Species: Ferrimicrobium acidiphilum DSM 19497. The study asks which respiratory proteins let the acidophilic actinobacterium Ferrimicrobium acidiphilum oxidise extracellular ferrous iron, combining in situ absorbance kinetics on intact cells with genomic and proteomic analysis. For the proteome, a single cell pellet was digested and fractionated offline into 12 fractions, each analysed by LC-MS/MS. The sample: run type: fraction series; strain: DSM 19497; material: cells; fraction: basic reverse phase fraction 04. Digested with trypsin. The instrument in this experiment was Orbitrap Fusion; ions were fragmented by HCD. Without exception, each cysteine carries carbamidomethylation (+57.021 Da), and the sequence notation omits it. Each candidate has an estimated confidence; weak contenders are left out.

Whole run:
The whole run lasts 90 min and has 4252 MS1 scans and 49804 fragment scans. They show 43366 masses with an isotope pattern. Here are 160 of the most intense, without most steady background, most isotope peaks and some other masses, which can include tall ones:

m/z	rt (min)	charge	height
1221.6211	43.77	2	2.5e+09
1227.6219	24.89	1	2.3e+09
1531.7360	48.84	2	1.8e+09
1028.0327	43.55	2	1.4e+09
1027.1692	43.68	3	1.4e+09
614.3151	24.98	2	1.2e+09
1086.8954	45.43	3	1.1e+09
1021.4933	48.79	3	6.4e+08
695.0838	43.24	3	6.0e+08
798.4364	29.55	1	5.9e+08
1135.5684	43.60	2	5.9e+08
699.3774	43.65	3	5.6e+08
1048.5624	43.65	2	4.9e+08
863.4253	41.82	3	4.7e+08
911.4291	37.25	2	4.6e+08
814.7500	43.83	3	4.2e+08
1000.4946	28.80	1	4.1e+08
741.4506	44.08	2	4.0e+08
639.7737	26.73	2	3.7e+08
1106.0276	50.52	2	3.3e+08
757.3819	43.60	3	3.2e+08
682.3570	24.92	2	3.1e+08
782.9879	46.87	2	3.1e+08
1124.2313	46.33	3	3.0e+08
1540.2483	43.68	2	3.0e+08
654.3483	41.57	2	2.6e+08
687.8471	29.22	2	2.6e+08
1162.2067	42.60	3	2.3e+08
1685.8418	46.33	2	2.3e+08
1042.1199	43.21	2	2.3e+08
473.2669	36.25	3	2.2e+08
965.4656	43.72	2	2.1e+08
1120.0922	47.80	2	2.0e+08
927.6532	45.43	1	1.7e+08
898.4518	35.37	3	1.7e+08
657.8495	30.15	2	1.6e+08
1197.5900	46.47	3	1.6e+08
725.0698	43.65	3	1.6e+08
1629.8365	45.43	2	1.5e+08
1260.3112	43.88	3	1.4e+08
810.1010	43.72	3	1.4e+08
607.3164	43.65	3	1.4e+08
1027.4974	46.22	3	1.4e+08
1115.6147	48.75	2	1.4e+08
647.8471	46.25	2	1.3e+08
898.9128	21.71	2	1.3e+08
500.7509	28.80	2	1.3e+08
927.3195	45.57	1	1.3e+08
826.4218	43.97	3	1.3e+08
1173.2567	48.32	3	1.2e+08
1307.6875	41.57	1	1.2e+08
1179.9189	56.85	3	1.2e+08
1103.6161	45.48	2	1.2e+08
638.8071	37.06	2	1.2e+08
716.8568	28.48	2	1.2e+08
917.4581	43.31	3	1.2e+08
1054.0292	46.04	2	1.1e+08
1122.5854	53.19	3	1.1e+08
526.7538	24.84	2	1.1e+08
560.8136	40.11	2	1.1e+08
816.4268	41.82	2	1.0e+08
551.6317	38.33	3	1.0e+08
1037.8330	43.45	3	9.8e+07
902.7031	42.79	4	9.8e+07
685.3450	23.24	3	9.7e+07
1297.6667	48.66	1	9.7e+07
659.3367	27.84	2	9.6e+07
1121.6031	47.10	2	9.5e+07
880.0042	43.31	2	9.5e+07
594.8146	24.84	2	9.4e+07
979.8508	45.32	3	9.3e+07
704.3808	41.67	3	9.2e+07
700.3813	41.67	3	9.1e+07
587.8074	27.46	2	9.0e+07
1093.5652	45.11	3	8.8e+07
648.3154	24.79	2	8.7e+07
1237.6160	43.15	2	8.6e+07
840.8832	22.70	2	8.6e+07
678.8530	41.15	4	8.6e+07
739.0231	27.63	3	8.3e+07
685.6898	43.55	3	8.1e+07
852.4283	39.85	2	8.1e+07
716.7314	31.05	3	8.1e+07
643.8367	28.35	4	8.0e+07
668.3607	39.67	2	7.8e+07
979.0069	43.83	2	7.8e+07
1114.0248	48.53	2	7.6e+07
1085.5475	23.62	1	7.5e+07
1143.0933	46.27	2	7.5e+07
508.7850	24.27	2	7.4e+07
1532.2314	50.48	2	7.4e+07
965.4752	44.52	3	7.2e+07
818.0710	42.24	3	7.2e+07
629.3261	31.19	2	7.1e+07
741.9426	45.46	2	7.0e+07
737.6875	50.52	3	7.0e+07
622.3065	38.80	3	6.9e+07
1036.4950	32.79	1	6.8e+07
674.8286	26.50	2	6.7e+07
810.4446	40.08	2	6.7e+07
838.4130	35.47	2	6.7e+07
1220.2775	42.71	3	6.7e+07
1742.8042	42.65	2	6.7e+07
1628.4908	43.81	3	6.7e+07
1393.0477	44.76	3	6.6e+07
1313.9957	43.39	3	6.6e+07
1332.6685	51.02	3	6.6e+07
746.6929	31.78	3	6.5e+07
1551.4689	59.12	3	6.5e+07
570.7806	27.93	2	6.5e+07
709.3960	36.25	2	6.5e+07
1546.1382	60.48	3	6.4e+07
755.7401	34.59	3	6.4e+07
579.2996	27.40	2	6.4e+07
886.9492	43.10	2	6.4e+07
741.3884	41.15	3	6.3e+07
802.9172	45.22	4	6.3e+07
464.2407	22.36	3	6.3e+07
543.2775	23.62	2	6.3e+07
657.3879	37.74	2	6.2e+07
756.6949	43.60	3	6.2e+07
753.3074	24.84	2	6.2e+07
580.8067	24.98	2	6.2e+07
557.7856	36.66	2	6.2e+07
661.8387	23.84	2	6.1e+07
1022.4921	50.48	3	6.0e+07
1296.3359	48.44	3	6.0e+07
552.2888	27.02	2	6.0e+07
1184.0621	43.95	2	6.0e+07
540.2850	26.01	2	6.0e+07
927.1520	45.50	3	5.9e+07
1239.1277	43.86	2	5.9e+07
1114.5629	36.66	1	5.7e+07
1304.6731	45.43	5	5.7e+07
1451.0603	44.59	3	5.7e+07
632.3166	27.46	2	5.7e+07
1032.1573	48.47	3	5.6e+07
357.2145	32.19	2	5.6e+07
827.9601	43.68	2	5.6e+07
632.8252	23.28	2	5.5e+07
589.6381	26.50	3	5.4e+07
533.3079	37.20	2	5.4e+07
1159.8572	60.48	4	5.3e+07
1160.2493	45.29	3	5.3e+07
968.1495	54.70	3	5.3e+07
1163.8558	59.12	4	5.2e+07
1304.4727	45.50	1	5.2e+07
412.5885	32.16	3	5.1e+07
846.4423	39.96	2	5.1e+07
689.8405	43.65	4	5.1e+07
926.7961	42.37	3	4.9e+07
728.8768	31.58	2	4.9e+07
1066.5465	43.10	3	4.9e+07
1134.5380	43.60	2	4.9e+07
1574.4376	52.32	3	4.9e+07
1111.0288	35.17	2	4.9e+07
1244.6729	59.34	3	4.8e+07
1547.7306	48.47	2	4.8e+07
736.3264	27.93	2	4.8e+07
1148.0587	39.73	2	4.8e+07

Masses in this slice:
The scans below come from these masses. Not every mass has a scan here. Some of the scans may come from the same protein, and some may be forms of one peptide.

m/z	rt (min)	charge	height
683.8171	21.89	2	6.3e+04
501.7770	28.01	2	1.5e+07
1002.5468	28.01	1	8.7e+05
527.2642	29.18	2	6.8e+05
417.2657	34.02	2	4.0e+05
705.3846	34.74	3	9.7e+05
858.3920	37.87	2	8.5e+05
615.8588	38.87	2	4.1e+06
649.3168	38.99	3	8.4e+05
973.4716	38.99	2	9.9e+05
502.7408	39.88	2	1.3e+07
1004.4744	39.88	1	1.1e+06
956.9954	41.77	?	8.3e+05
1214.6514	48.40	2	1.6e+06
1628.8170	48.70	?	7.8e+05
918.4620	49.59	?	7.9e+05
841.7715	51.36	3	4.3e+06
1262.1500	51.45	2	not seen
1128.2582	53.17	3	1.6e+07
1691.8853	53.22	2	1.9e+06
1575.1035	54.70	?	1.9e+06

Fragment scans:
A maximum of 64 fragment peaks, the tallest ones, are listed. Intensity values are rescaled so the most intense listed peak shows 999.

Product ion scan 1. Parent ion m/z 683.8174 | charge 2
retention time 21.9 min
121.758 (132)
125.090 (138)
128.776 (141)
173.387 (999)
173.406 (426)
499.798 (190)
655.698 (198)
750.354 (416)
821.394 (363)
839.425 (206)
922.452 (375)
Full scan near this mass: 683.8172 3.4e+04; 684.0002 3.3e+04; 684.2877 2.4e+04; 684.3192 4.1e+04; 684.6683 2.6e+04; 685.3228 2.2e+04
ID: LDESTATSQMQR (fairly high, 90%)
Fragment annotation:
* 750.354 = y(6)
* 821.394 = y(7)
* 922.452 = y(8)

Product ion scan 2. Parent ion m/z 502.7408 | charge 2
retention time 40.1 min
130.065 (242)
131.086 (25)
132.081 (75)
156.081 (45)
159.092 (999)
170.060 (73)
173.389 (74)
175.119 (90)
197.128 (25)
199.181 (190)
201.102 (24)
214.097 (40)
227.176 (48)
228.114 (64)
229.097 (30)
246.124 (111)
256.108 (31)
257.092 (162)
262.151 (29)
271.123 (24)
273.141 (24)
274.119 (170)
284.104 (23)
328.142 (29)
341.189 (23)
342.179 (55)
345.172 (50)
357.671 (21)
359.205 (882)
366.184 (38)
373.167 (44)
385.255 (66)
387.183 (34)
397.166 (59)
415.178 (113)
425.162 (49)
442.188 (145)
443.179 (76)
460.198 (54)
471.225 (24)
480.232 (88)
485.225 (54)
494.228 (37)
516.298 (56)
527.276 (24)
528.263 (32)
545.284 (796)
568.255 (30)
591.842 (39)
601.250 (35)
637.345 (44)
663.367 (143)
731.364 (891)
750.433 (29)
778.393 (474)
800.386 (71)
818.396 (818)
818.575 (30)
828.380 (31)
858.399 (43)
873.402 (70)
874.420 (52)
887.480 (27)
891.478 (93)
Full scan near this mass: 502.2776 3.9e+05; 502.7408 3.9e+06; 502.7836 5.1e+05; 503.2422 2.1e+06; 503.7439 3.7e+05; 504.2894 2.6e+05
ID: WSWWPSR (high, 99%)
Fragment annotation:
* 175.119 = y(1)
* 262.151 = y(2)
* 359.205 = y(3)
* 545.284 = y(4)
* 731.364 = y(5)
* 366.184 = y(5)++
* 818.396 = y(6)
* 274.119 = b(2)
* 460.198 = b(3)
* 342.179 = y(3)-NH3
* 527.276 = y(4)-H2O
* 528.263 = y(4)-NH3
* 357.671 = y(5)-NH3++
* 800.386 = y(6)-H2O
* 256.108 = b(2)-H2O
* 442.188 = b(3)-H2O
* 246.124 = a(2)
* 494.228 = prec-NH3++
* 345.172 = WW-CO internal
* 373.167 = WW internal
* 159.092 = W immonium
Probable co-eluting peptide: LLDFMPIR (2+, m/z 502.78): b(2) 227.176, y(3) 385.255, y(4) 516.298, y(5) 663.367, y(6) 778.393, y(7) 891.478

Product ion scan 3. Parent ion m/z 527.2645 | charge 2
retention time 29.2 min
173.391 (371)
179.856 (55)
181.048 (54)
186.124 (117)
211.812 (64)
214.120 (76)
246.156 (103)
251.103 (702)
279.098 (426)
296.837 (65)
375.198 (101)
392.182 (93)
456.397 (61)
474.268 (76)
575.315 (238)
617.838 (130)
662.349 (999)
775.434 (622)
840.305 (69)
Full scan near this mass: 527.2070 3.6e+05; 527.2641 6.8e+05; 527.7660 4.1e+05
ID: DYLSTVEAR (high, 99%)
Fragment annotation:
* 246.156 = y(2)
* 375.198 = y(3)
* 474.268 = y(4)
* 575.315 = y(5)
* 662.349 = y(6)
* 775.434 = y(7)
* 279.098 = b(2)
* 392.182 = b(3)
* 251.103 = a(2)

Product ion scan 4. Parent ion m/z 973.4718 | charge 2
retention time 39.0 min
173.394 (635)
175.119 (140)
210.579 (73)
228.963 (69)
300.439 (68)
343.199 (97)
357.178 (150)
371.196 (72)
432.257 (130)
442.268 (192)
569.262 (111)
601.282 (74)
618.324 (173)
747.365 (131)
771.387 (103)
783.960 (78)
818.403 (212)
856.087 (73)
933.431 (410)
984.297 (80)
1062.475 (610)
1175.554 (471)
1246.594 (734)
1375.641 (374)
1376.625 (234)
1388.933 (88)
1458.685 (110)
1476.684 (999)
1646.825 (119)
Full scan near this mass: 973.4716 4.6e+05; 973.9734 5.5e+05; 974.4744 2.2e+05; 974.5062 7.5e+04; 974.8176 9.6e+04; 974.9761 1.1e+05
ID: VAEGITEALQ[+0.9840]DAEADSAVR (high, 99%)
Fragment annotation:
* 175.119 = y(1)
* 432.257 = y(4)
* 618.324 = y(6)
* 747.365 = y(7)
* 818.403 = y(8)
* 933.431 = y(9)
* 1062.475 = y(10)
* 1175.554 = y(11)
* 1246.594 = y(12)
* 1375.641 = y(13)
* 1476.684 = y(14)
* 357.178 = b(4)
* 771.387 = b(8)
* 1458.685 = y(14)-H2O
* 371.196 = AEGI internal

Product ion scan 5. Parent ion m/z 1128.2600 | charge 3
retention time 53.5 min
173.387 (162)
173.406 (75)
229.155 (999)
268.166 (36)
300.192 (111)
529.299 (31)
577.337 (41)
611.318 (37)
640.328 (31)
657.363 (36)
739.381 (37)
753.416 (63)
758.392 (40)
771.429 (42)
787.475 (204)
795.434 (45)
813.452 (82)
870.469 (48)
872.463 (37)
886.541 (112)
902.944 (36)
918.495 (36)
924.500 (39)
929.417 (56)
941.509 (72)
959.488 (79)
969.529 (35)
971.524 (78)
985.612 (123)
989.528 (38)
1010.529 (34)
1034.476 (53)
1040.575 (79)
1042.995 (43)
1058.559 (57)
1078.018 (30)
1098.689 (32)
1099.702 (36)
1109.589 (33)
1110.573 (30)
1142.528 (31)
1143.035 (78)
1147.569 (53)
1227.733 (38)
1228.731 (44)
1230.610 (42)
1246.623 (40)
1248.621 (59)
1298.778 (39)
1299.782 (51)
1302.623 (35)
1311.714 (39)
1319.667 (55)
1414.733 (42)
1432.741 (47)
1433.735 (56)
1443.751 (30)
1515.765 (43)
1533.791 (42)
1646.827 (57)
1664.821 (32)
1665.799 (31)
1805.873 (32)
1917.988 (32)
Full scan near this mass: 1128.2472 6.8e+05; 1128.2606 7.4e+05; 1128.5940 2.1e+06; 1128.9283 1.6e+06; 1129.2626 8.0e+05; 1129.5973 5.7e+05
ID: YTFEQGANESTHVTYELLAELVVPLPSFVK selected as M+1 (fairly high, 90%)
Fragment annotation:
* 577.337 = y(5)
* 787.475 = y(7)
* 886.541 = y(8)
* 985.612 = y(9)
* 1098.689 = y(10)
* 1227.733 = y(11)
* 1298.778 = y(12)
* 929.417 = b(16)++
* 1078.018 = b(19)++
* 1142.528 = b(20)++
* 1248.621 = b(22)++
* 229.155 = y(2)-NH3
* 1143.035 = b(20)++ 13C
* 1228.731 = y(11) 13C
* 1299.782 = y(12) 13C

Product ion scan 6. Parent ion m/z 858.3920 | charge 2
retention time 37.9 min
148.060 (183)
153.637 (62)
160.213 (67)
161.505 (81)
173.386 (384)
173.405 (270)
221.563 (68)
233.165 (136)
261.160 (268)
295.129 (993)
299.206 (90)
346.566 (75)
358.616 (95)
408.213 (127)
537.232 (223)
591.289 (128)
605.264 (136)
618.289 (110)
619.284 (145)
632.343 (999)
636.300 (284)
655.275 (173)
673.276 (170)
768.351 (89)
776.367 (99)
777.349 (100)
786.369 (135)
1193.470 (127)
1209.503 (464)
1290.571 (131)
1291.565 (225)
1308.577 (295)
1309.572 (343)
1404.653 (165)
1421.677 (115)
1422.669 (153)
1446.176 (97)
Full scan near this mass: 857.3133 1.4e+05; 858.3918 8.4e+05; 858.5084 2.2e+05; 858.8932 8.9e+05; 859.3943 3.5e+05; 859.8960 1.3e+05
ID: ATSNYVSANGDEVLFE (fairly high, 90%)
Fragment annotation:
* 148.060 = y(1)
* 295.129 = y(2)
* 408.213 = y(3)
* 537.232 = b(5)
* 636.300 = b(6)
* 1209.503 = b(12)
* 1308.577 = b(13)
* 1421.677 = b(14)
* 618.289 = b(6)-H2O
* 776.367 = b(8)-H2O
* 777.349 = b(8)-NH3
* 1290.571 = b(13)-H2O
* 1291.565 = b(13)-NH3
* 233.165 = LF-CO internal
* 261.160 = LF internal
* 1309.572 = b(13) 13C
* 1422.669 = b(14) 13C

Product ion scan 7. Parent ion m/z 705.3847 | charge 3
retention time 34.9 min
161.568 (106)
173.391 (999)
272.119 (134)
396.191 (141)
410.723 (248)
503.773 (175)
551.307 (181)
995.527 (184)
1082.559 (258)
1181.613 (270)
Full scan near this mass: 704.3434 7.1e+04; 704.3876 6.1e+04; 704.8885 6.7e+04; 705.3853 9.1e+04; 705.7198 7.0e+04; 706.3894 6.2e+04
ID: LPGVSTQHIVSPGVYQLYR (low, 60%)
Fragment annotation:
* 995.527 = y(8)
* 1082.559 = y(9)
* 1181.613 = y(10)
* 410.723 = b(8)++
* 551.307 = b(11)-H2O++

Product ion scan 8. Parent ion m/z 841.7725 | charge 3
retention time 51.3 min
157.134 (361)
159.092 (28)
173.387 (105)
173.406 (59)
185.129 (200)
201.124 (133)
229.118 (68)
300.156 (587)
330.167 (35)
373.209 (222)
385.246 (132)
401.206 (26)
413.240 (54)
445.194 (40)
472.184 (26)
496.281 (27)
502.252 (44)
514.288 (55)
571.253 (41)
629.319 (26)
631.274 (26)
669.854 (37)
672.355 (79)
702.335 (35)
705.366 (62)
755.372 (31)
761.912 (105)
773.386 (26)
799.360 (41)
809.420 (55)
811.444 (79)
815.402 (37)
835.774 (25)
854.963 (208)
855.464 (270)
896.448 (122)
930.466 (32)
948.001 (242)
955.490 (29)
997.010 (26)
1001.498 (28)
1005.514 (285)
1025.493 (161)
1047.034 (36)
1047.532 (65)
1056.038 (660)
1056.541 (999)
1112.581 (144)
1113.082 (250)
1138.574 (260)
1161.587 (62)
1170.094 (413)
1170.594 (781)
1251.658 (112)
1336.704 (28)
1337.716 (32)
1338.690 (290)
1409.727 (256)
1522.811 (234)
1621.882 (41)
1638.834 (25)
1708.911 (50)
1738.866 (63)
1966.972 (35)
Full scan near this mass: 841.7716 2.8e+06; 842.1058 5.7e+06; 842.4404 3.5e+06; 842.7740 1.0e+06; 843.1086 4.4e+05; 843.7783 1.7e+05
ID: ALDITDWSVLASILESHGLEPEK (high, 99%)
Fragment annotation:
* 373.209 = y(3)
* 502.252 = y(4)
* 672.355 = y(6)
* 809.420 = y(7)
* 896.448 = y(8)
* 1025.493 = y(9)
* 1138.574 = y(10)
* 1251.658 = y(11)
* 1338.690 = y(12)
* 669.854 = y(12)++
* 1409.727 = y(13)
* 705.366 = y(13)++
* 1522.811 = y(14)
* 761.912 = y(14)++
* 1621.882 = y(15)
* 811.444 = y(15)++
* 1708.911 = y(16)
* 854.963 = y(16)++
* 948.001 = y(17)++
* 1005.514 = y(18)++
* 1056.038 = y(19)++
* 1112.581 = y(20)++
* 1170.094 = y(21)++
* 185.129 = b(2)
* 300.156 = b(3)
* 413.240 = b(4)
* 514.288 = b(5)
* 629.319 = b(6)
* 815.402 = b(7)
* 1001.498 = b(9)
* 997.010 = y(18)-NH3++
* 1047.034 = y(19)-H2O++
* 1047.532 = y(19)-NH3++
* 1161.587 = y(21)-NH3++
* 496.281 = b(5)-H2O
* 157.134 = a(2)
* 385.246 = a(4)
* 835.774 = prec-H2O+++
* 201.124 = SI internal
* 229.118 = LD internal
* 330.167 = DIT internal
* 445.194 = DITD internal
* 159.092 = W immonium
* 855.464 = y(16)++ 13C
* 1056.541 = y(19)++ 13C
* 1113.082 = y(20)++ 13C
* 1170.594 = y(21)++ 13C

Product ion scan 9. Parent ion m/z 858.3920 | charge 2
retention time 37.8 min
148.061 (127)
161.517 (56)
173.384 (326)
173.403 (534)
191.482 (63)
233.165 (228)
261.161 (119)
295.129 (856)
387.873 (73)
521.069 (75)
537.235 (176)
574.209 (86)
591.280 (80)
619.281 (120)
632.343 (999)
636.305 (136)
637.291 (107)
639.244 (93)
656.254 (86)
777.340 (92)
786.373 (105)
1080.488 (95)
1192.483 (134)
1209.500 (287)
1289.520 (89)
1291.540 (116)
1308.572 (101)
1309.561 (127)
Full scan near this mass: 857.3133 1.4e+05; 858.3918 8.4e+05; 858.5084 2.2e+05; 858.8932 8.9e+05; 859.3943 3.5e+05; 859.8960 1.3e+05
Same precursor as scan 6 and at about the same time. Recurring here: that scan's b(5), b(6), b(12), b(13), y(1) and y(2).
ID: ATSNYVSANGDEVLFE (fairly high, 90%)
Fragment annotation:
* 148.061 = y(1)
* 295.129 = y(2)
* 1080.488 = y(10)
* 537.235 = b(5)
* 636.305 = b(6)
* 1209.500 = b(12)
* 1308.572 = b(13)
* 777.340 = b(8)-NH3
* 1192.483 = b(12)-NH3
* 1291.540 = b(13)-NH3
* 233.165 = LF-CO internal
* 261.161 = LF internal

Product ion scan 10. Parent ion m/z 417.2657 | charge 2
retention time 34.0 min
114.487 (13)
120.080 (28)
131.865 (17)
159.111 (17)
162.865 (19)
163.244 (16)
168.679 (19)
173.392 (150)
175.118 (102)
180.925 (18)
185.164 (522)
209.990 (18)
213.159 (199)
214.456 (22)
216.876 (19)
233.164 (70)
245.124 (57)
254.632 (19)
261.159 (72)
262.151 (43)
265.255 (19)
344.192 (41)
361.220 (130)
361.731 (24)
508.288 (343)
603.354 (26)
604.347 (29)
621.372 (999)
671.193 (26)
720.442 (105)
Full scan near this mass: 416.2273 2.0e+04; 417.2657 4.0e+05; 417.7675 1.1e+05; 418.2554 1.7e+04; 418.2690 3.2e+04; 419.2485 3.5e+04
ID: LVLFVSR (high, 99%)
Fragment annotation:
* 175.118 = y(1)
* 262.151 = y(2)
* 361.220 = y(3)
* 508.288 = y(4)
* 621.372 = y(5)
* 720.442 = y(6)
* 213.159 = b(2)
* 245.124 = y(2)-NH3
* 344.192 = y(3)-NH3
* 604.347 = y(5)-NH3
* 185.164 = a(2)
* 233.164 = LF-CO internal
* 261.159 = LF internal
* 120.080 = F immonium

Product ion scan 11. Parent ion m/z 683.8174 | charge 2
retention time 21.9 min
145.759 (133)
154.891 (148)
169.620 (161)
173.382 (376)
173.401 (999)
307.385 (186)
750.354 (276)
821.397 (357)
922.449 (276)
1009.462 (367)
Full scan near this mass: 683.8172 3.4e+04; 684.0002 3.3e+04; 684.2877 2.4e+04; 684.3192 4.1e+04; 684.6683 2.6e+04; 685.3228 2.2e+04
The same precursor as scan 1 and at about the same time. The peaks in common include that scan's y(6), y(7) and y(8).
ID: LDESTATSQMQR (fairly high, 90%)
Fragment annotation:
* 750.354 = y(6)
* 821.397 = y(7)
* 922.449 = y(8)
* 1009.462 = y(9)

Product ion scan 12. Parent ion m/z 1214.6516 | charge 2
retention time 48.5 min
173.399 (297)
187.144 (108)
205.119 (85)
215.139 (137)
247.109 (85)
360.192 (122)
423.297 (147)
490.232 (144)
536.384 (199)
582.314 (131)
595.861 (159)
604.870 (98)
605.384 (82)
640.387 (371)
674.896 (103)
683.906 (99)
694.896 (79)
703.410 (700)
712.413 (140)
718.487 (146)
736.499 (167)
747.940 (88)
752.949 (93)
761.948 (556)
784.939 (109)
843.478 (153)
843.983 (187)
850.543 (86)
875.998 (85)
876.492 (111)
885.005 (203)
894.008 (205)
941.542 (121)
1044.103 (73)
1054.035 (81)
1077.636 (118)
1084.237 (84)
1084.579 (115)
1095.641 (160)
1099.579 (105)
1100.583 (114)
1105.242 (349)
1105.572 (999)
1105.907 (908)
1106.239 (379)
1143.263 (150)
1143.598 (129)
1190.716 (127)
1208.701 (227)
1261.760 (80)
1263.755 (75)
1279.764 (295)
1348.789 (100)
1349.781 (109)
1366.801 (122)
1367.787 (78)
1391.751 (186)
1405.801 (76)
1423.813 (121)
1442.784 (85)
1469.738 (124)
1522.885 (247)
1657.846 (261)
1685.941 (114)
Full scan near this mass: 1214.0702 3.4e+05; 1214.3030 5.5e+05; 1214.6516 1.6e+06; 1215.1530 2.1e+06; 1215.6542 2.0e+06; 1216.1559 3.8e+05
ID: not identified

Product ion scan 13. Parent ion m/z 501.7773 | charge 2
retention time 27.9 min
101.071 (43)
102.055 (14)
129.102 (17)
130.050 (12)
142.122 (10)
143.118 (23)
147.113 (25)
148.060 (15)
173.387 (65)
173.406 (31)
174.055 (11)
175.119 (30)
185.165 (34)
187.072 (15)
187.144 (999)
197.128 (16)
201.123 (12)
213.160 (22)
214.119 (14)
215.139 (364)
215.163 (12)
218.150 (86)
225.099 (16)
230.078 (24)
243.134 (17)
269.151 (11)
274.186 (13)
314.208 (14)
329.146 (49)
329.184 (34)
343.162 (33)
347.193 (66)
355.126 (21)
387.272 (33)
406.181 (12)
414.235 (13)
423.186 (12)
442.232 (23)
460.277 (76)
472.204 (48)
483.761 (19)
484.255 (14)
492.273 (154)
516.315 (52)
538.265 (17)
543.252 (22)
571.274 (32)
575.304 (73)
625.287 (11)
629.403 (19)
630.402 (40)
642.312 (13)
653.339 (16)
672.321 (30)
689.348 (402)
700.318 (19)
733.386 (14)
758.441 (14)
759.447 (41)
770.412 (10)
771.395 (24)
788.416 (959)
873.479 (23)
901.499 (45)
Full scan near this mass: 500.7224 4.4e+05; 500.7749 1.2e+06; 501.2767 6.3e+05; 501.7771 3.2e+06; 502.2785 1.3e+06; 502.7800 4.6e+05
ID: TLVNDLQ[+0.9840]AK (high, 99%)
Fragment annotation:
* 147.113 = y(1)
* 218.150 = y(2)
* 347.193 = y(3)
* 460.277 = y(4)
* 575.304 = y(5)
* 689.348 = y(6)
* 788.416 = y(7)
* 901.499 = y(8)
* 215.139 = b(2)
* 314.208 = b(3)
* 129.102 = y(1)-H2O
* 201.123 = y(2)-NH3
* 329.184 = y(3)-H2O
* 672.321 = y(6)-NH3
* 770.412 = y(7)-H2O
* 771.395 = y(7)-NH3
* 197.128 = b(2)-H2O
* 187.144 = a(2)
* 185.165 = LV-CO internal
* 213.160 = LV internal
* 214.119 = VN internal
* 230.078 = ND internal
* 243.134 = LQ[+0.9840] internal
* 329.146 = VND internal
* 343.162 = NDL internal
* 442.232 = LVND internal
* 472.204 = NDLQ[+0.9840] internal

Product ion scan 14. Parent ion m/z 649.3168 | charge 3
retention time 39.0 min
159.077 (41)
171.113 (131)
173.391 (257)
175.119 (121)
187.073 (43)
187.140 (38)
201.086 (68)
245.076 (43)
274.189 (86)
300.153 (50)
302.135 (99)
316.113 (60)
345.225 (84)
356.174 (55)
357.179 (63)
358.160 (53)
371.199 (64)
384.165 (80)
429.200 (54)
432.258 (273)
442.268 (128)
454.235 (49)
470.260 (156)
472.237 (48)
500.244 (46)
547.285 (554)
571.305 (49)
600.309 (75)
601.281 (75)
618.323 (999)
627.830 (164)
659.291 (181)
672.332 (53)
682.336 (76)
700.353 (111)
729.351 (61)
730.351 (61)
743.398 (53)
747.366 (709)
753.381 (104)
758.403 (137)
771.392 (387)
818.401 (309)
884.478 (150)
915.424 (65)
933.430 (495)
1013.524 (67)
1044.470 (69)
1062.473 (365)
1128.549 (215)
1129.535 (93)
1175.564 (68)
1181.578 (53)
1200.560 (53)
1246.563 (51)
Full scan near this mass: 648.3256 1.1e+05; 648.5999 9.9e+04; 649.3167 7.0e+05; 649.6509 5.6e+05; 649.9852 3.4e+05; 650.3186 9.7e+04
The same neutral mass as scan 4, in a different charge state and at about the same time. Recurring here: scan 4's y(1), y(4), y(6), y(7), y(8), y(9), y(10) and y(11).
ID: VAEGITEALQ[+0.9840]DAEADSAVR (high, 99%)
Fragment annotation:
* 175.119 = y(1)
* 274.189 = y(2)
* 345.225 = y(3)
* 432.258 = y(4)
* 547.285 = y(5)
* 618.323 = y(6)
* 747.366 = y(7)
* 818.401 = y(8)
* 933.430 = y(9)
* 1062.473 = y(10)
* 1175.564 = y(11)
* 171.113 = b(2)
* 300.153 = b(3)
* 357.179 = b(4)
* 470.260 = b(5)
* 571.305 = b(6)
* 700.353 = b(7)
* 771.392 = b(8)
* 884.478 = b(9)
* 1013.524 = b(10)
* 1128.549 = b(11)
* 600.309 = y(6)-H2O
* 729.351 = y(7)-H2O
* 730.351 = y(7)-NH3
* 915.424 = y(9)-H2O
* 1044.470 = y(10)-H2O
* 682.336 = b(7)-H2O
* 753.381 = b(8)-H2O
* 1181.578 = b(12)-H2O
* 442.268 = a(5)
* 743.398 = a(8)
* 159.077 = SA internal
* 187.073 = EG internal
* 201.086 = AE internal
* 245.076 = Q[+0.9840]D internal
* 302.135 = TEA internal
* 316.113 = Q[+0.9840]DA internal
* 358.160 = LQ[+0.9840]D internal
* 429.200 = ALQ[+0.9840]D internal

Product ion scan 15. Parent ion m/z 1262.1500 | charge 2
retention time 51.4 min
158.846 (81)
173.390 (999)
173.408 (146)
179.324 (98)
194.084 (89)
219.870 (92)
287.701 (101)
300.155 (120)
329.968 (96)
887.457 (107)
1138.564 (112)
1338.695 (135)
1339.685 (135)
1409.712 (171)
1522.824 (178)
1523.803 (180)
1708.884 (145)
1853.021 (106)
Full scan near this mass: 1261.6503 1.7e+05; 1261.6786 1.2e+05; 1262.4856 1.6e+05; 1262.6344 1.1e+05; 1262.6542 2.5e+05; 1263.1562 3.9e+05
The same neutral mass as scan 8, in a different charge state and at about the same time. The peaks in common include that scan's b(3), y(10), y(12), y(13), y(14) and y(16).
ID: ALDITDWSVLASILESHGLEPEK (fairly high, 90%)
Fragment annotation:
* 1138.564 = y(10)
* 1338.695 = y(12)
* 1409.712 = y(13)
* 1522.824 = y(14)
* 1708.884 = y(16)
* 300.155 = b(3)

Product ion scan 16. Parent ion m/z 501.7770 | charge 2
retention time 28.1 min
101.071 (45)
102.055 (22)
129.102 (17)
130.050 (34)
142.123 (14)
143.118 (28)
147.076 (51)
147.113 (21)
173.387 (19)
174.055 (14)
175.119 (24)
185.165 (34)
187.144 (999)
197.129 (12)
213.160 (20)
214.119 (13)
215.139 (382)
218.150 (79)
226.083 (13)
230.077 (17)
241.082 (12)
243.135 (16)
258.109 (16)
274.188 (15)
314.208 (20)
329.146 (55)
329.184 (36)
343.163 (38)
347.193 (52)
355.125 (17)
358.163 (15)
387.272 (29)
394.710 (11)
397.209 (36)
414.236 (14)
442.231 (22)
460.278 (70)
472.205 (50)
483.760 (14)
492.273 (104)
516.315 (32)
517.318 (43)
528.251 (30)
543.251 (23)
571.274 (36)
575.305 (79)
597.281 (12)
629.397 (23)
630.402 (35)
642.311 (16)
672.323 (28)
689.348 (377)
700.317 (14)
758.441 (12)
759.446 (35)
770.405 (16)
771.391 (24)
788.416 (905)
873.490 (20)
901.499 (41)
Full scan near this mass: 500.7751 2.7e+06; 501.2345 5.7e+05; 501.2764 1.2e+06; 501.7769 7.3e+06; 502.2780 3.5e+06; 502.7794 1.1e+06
Same precursor as scan 13 and at about the same time. The peaks in common include that scan's y(1), y(2), y(3), y(4), y(5), y(6), y(7) and y(8).
ID: TLVNDLQ[+0.9840]AK (high, 99%)
Fragment annotation:
* 147.113 = y(1)
* 218.150 = y(2)
* 347.193 = y(3)
* 460.278 = y(4)
* 575.305 = y(5)
* 689.348 = y(6)
* 788.416 = y(7)
* 394.710 = y(7)++
* 901.499 = y(8)
* 215.139 = b(2)
* 314.208 = b(3)
* 129.102 = y(1)-H2O
* 329.184 = y(3)-H2O
* 672.323 = y(6)-NH3
* 770.405 = y(7)-H2O
* 771.391 = y(7)-NH3
* 197.129 = b(2)-H2O
* 187.144 = a(2)
* 185.165 = LV-CO internal
* 213.160 = LV internal
* 214.119 = VN internal
* 230.077 = ND internal
* 243.135 = LQ[+0.9840] internal
* 329.146 = VND internal
* 343.163 = NDL internal
* 358.163 = DLQ[+0.9840] internal
* 442.231 = LVND internal
* 472.205 = NDLQ[+0.9840] internal

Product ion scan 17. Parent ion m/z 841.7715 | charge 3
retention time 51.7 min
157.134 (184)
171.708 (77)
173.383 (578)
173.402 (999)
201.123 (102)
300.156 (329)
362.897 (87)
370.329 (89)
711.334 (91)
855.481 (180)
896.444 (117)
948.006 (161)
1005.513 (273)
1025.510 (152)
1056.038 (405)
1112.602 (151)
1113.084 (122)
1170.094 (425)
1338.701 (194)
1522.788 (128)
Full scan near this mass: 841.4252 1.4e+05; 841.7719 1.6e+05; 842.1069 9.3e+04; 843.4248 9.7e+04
Same precursor as scan 8 and at about the same time. The peaks in common include that scan's y(8), y(9), y(12), y(14), y(17)++, y(18)++, y(19)++ and y(21)++.
ID: ALDITDWSVLASILESHGLEPEK (fairly high, 90%)
Fragment annotation:
* 896.444 = y(8)
* 1025.510 = y(9)
* 1338.701 = y(12)
* 1522.788 = y(14)
* 948.006 = y(17)++
* 1005.513 = y(18)++
* 1056.038 = y(19)++
* 1170.094 = y(21)++
* 300.156 = b(3)
* 157.134 = a(2)
* 201.123 = SI internal

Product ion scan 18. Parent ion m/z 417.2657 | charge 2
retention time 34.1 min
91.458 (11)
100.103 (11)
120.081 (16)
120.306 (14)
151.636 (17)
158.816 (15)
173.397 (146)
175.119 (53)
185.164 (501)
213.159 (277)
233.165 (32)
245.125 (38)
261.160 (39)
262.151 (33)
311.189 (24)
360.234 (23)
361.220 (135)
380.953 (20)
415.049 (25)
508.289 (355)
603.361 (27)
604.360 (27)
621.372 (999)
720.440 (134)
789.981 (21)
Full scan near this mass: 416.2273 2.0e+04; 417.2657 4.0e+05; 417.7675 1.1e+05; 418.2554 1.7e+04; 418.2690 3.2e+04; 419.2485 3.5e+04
Same precursor as scan 10 and at about the same time. Shared peaks include that scan's b(2), y(1), y(2), y(3), y(4), y(5) and y(6).
ID: LVLFVSR (high, 99%)
Fragment annotation:
* 175.119 = y(1)
* 262.151 = y(2)
* 361.220 = y(3)
* 508.289 = y(4)
* 621.372 = y(5)
* 311.189 = y(5)++
* 720.440 = y(6)
* 213.159 = b(2)
* 245.125 = y(2)-NH3
* 603.361 = y(5)-H2O
* 185.164 = a(2)
* 233.165 = LF-CO internal
* 261.160 = LF internal
* 120.081 = F immonium

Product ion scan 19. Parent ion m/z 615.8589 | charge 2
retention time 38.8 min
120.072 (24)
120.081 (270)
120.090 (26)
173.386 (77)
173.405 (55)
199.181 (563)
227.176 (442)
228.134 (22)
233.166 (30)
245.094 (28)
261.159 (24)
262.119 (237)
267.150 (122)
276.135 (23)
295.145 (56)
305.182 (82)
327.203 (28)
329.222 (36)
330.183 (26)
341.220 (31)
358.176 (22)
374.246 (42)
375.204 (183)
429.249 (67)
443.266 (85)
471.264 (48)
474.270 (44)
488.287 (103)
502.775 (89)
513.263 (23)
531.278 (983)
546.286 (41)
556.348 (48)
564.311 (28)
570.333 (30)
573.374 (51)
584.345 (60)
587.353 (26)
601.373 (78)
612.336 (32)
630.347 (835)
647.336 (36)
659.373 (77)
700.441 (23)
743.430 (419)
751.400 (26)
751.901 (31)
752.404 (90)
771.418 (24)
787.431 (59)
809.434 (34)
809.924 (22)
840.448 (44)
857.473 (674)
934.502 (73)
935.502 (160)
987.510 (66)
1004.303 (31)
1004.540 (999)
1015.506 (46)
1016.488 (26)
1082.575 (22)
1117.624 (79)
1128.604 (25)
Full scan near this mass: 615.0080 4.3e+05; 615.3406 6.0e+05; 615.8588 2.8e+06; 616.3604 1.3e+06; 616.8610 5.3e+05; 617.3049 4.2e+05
ID: LLFNIVPESAK (high, 99%)
Fragment annotation:
* 305.182 = y(3)
* 531.278 = y(5)
* 630.347 = y(6)
* 743.430 = y(7)
* 857.473 = y(8)
* 1004.540 = y(9)
* 502.775 = y(9)++
* 1117.624 = y(10)
* 227.176 = b(2)
* 374.246 = b(3)
* 488.287 = b(4)
* 601.373 = b(5)
* 700.441 = b(6)
* 513.263 = y(5)-H2O
* 612.336 = y(6)-H2O
* 840.448 = y(8)-NH3
* 987.510 = y(9)-NH3
* 471.264 = b(4)-NH3
* 584.345 = b(5)-NH3
* 199.181 = a(2)
* 573.374 = a(5)
* 228.134 = NI internal
* 233.166 = LF-CO internal
* 261.159 = LF internal
* 262.119 = FN internal
* 327.203 = NIV internal
* 375.204 = LFN internal
* 474.270 = FNIV internal
* 120.081 = F immonium
Probable co-eluting peptide: FFFQLEAAGAK (2+, m/z 614.82): b(2) 295.145, y(6) 546.286, y(7) 659.373, y(8) 787.431, y(9) 934.502

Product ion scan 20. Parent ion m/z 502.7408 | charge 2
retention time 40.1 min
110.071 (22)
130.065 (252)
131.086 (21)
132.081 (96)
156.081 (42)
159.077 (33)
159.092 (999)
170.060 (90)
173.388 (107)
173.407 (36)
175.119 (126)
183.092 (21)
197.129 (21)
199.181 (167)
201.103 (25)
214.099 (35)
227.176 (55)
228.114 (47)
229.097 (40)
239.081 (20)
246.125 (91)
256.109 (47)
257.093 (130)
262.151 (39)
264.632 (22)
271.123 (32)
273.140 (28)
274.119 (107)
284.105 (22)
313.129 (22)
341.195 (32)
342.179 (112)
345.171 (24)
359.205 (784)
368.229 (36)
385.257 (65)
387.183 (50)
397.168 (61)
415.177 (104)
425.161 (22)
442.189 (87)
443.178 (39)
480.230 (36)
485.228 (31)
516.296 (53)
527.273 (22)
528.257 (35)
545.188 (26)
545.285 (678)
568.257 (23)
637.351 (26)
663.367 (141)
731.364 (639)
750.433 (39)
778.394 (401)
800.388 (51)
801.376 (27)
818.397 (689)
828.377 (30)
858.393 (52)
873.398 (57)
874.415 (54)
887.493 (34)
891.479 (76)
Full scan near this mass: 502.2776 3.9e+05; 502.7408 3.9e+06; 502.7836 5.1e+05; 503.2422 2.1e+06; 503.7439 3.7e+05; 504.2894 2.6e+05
Same precursor as scan 2 and at about the same time. Recurring here: that scan's b(2), y(1), y(2), y(3), y(4), y(5) and y(6).
ID: WSWWPSR (high, 99%)
Fragment annotation:
* 175.119 = y(1)
* 262.151 = y(2)
* 359.205 = y(3)
* 545.285 = y(4)
* 731.364 = y(5)
* 818.397 = y(6)
* 274.119 = b(2)
* 341.195 = y(3)-H2O
* 342.179 = y(3)-NH3
* 527.273 = y(4)-H2O
* 528.257 = y(4)-NH3
* 264.632 = y(4)-NH3++
* 800.388 = y(6)-H2O
* 801.376 = y(6)-NH3
* 256.109 = b(2)-H2O
* 442.189 = b(3)-H2O
* 246.125 = a(2)
* 159.092 = W immonium
Probable co-eluting peptide: LLDFMPIR (2+, m/z 502.78): b(2) 227.176, y(3) 385.257, y(4) 516.296, y(5) 663.367, y(6) 778.394, y(7) 891.479

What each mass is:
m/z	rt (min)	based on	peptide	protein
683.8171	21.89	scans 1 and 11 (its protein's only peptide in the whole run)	LDESTATSQMQR	glpA (rests on one peptide)
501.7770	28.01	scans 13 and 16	TLVNDLQ[+0.9840]AK	mmpL8
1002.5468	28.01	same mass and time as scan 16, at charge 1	TLVNDLQ[+0.9840]AK	mmpL8
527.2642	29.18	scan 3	DYLSTVEAR	nqo5
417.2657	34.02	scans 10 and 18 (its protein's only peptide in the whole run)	LVLFVSR	pimB1 (rests on one peptide)
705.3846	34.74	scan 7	LPGVSTQHIVSPGVYQLYR (uncertain)	mmpL8, if the peptide is right
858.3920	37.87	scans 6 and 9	ATSNYVSANGDEVLFE	mmpL8
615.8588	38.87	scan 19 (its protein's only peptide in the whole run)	LLFNIVPESAK	sgcQ (rests on one peptide)
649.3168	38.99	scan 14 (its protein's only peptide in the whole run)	VAEGITEALQ[+0.9840]DAEADSAVR	caiD (rests on one peptide)
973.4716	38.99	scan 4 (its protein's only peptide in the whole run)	VAEGITEALQ[+0.9840]DAEADSAVR	caiD (rests on one peptide)
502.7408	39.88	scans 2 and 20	WSWWPSR	mmpL8
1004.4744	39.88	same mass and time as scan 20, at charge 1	WSWWPSR	mmpL8
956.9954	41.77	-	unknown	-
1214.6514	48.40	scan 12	unknown	-
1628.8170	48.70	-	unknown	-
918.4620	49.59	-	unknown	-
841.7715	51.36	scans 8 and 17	ALDITDWSVLASILESHGLEPEK	DSBA-like thioredoxin domain protein (A0A0D8FY52)
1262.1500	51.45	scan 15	ALDITDWSVLASILESHGLEPEK	DSBA-like thioredoxin domain protein (A0A0D8FY52)
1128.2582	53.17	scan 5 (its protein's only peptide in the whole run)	YTFEQGANESTHVTYELLAELVVPLPSFVK selected as M+1	Polyketide cyclase / dehydrase and lipid transport (A0A0D8FYV1) (rests on one peptide)
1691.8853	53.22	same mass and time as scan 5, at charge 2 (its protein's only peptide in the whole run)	YTFEQGANESTHVTYELLAELVVPLPSFVK selected as M+1	Polyketide cyclase / dehydrase and lipid transport (A0A0D8FYV1) (rests on one peptide)
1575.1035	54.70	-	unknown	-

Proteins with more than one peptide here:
- Scans 2, 6, 9, 13, 16 and 20: 3 peptides of Membrane transport protein mmpL8 (mmpL8, A0A0D8FY34). These scans cover residues 138-146, 506-521 and 741-747 of its 782 residues. Scan 7 may belong here too.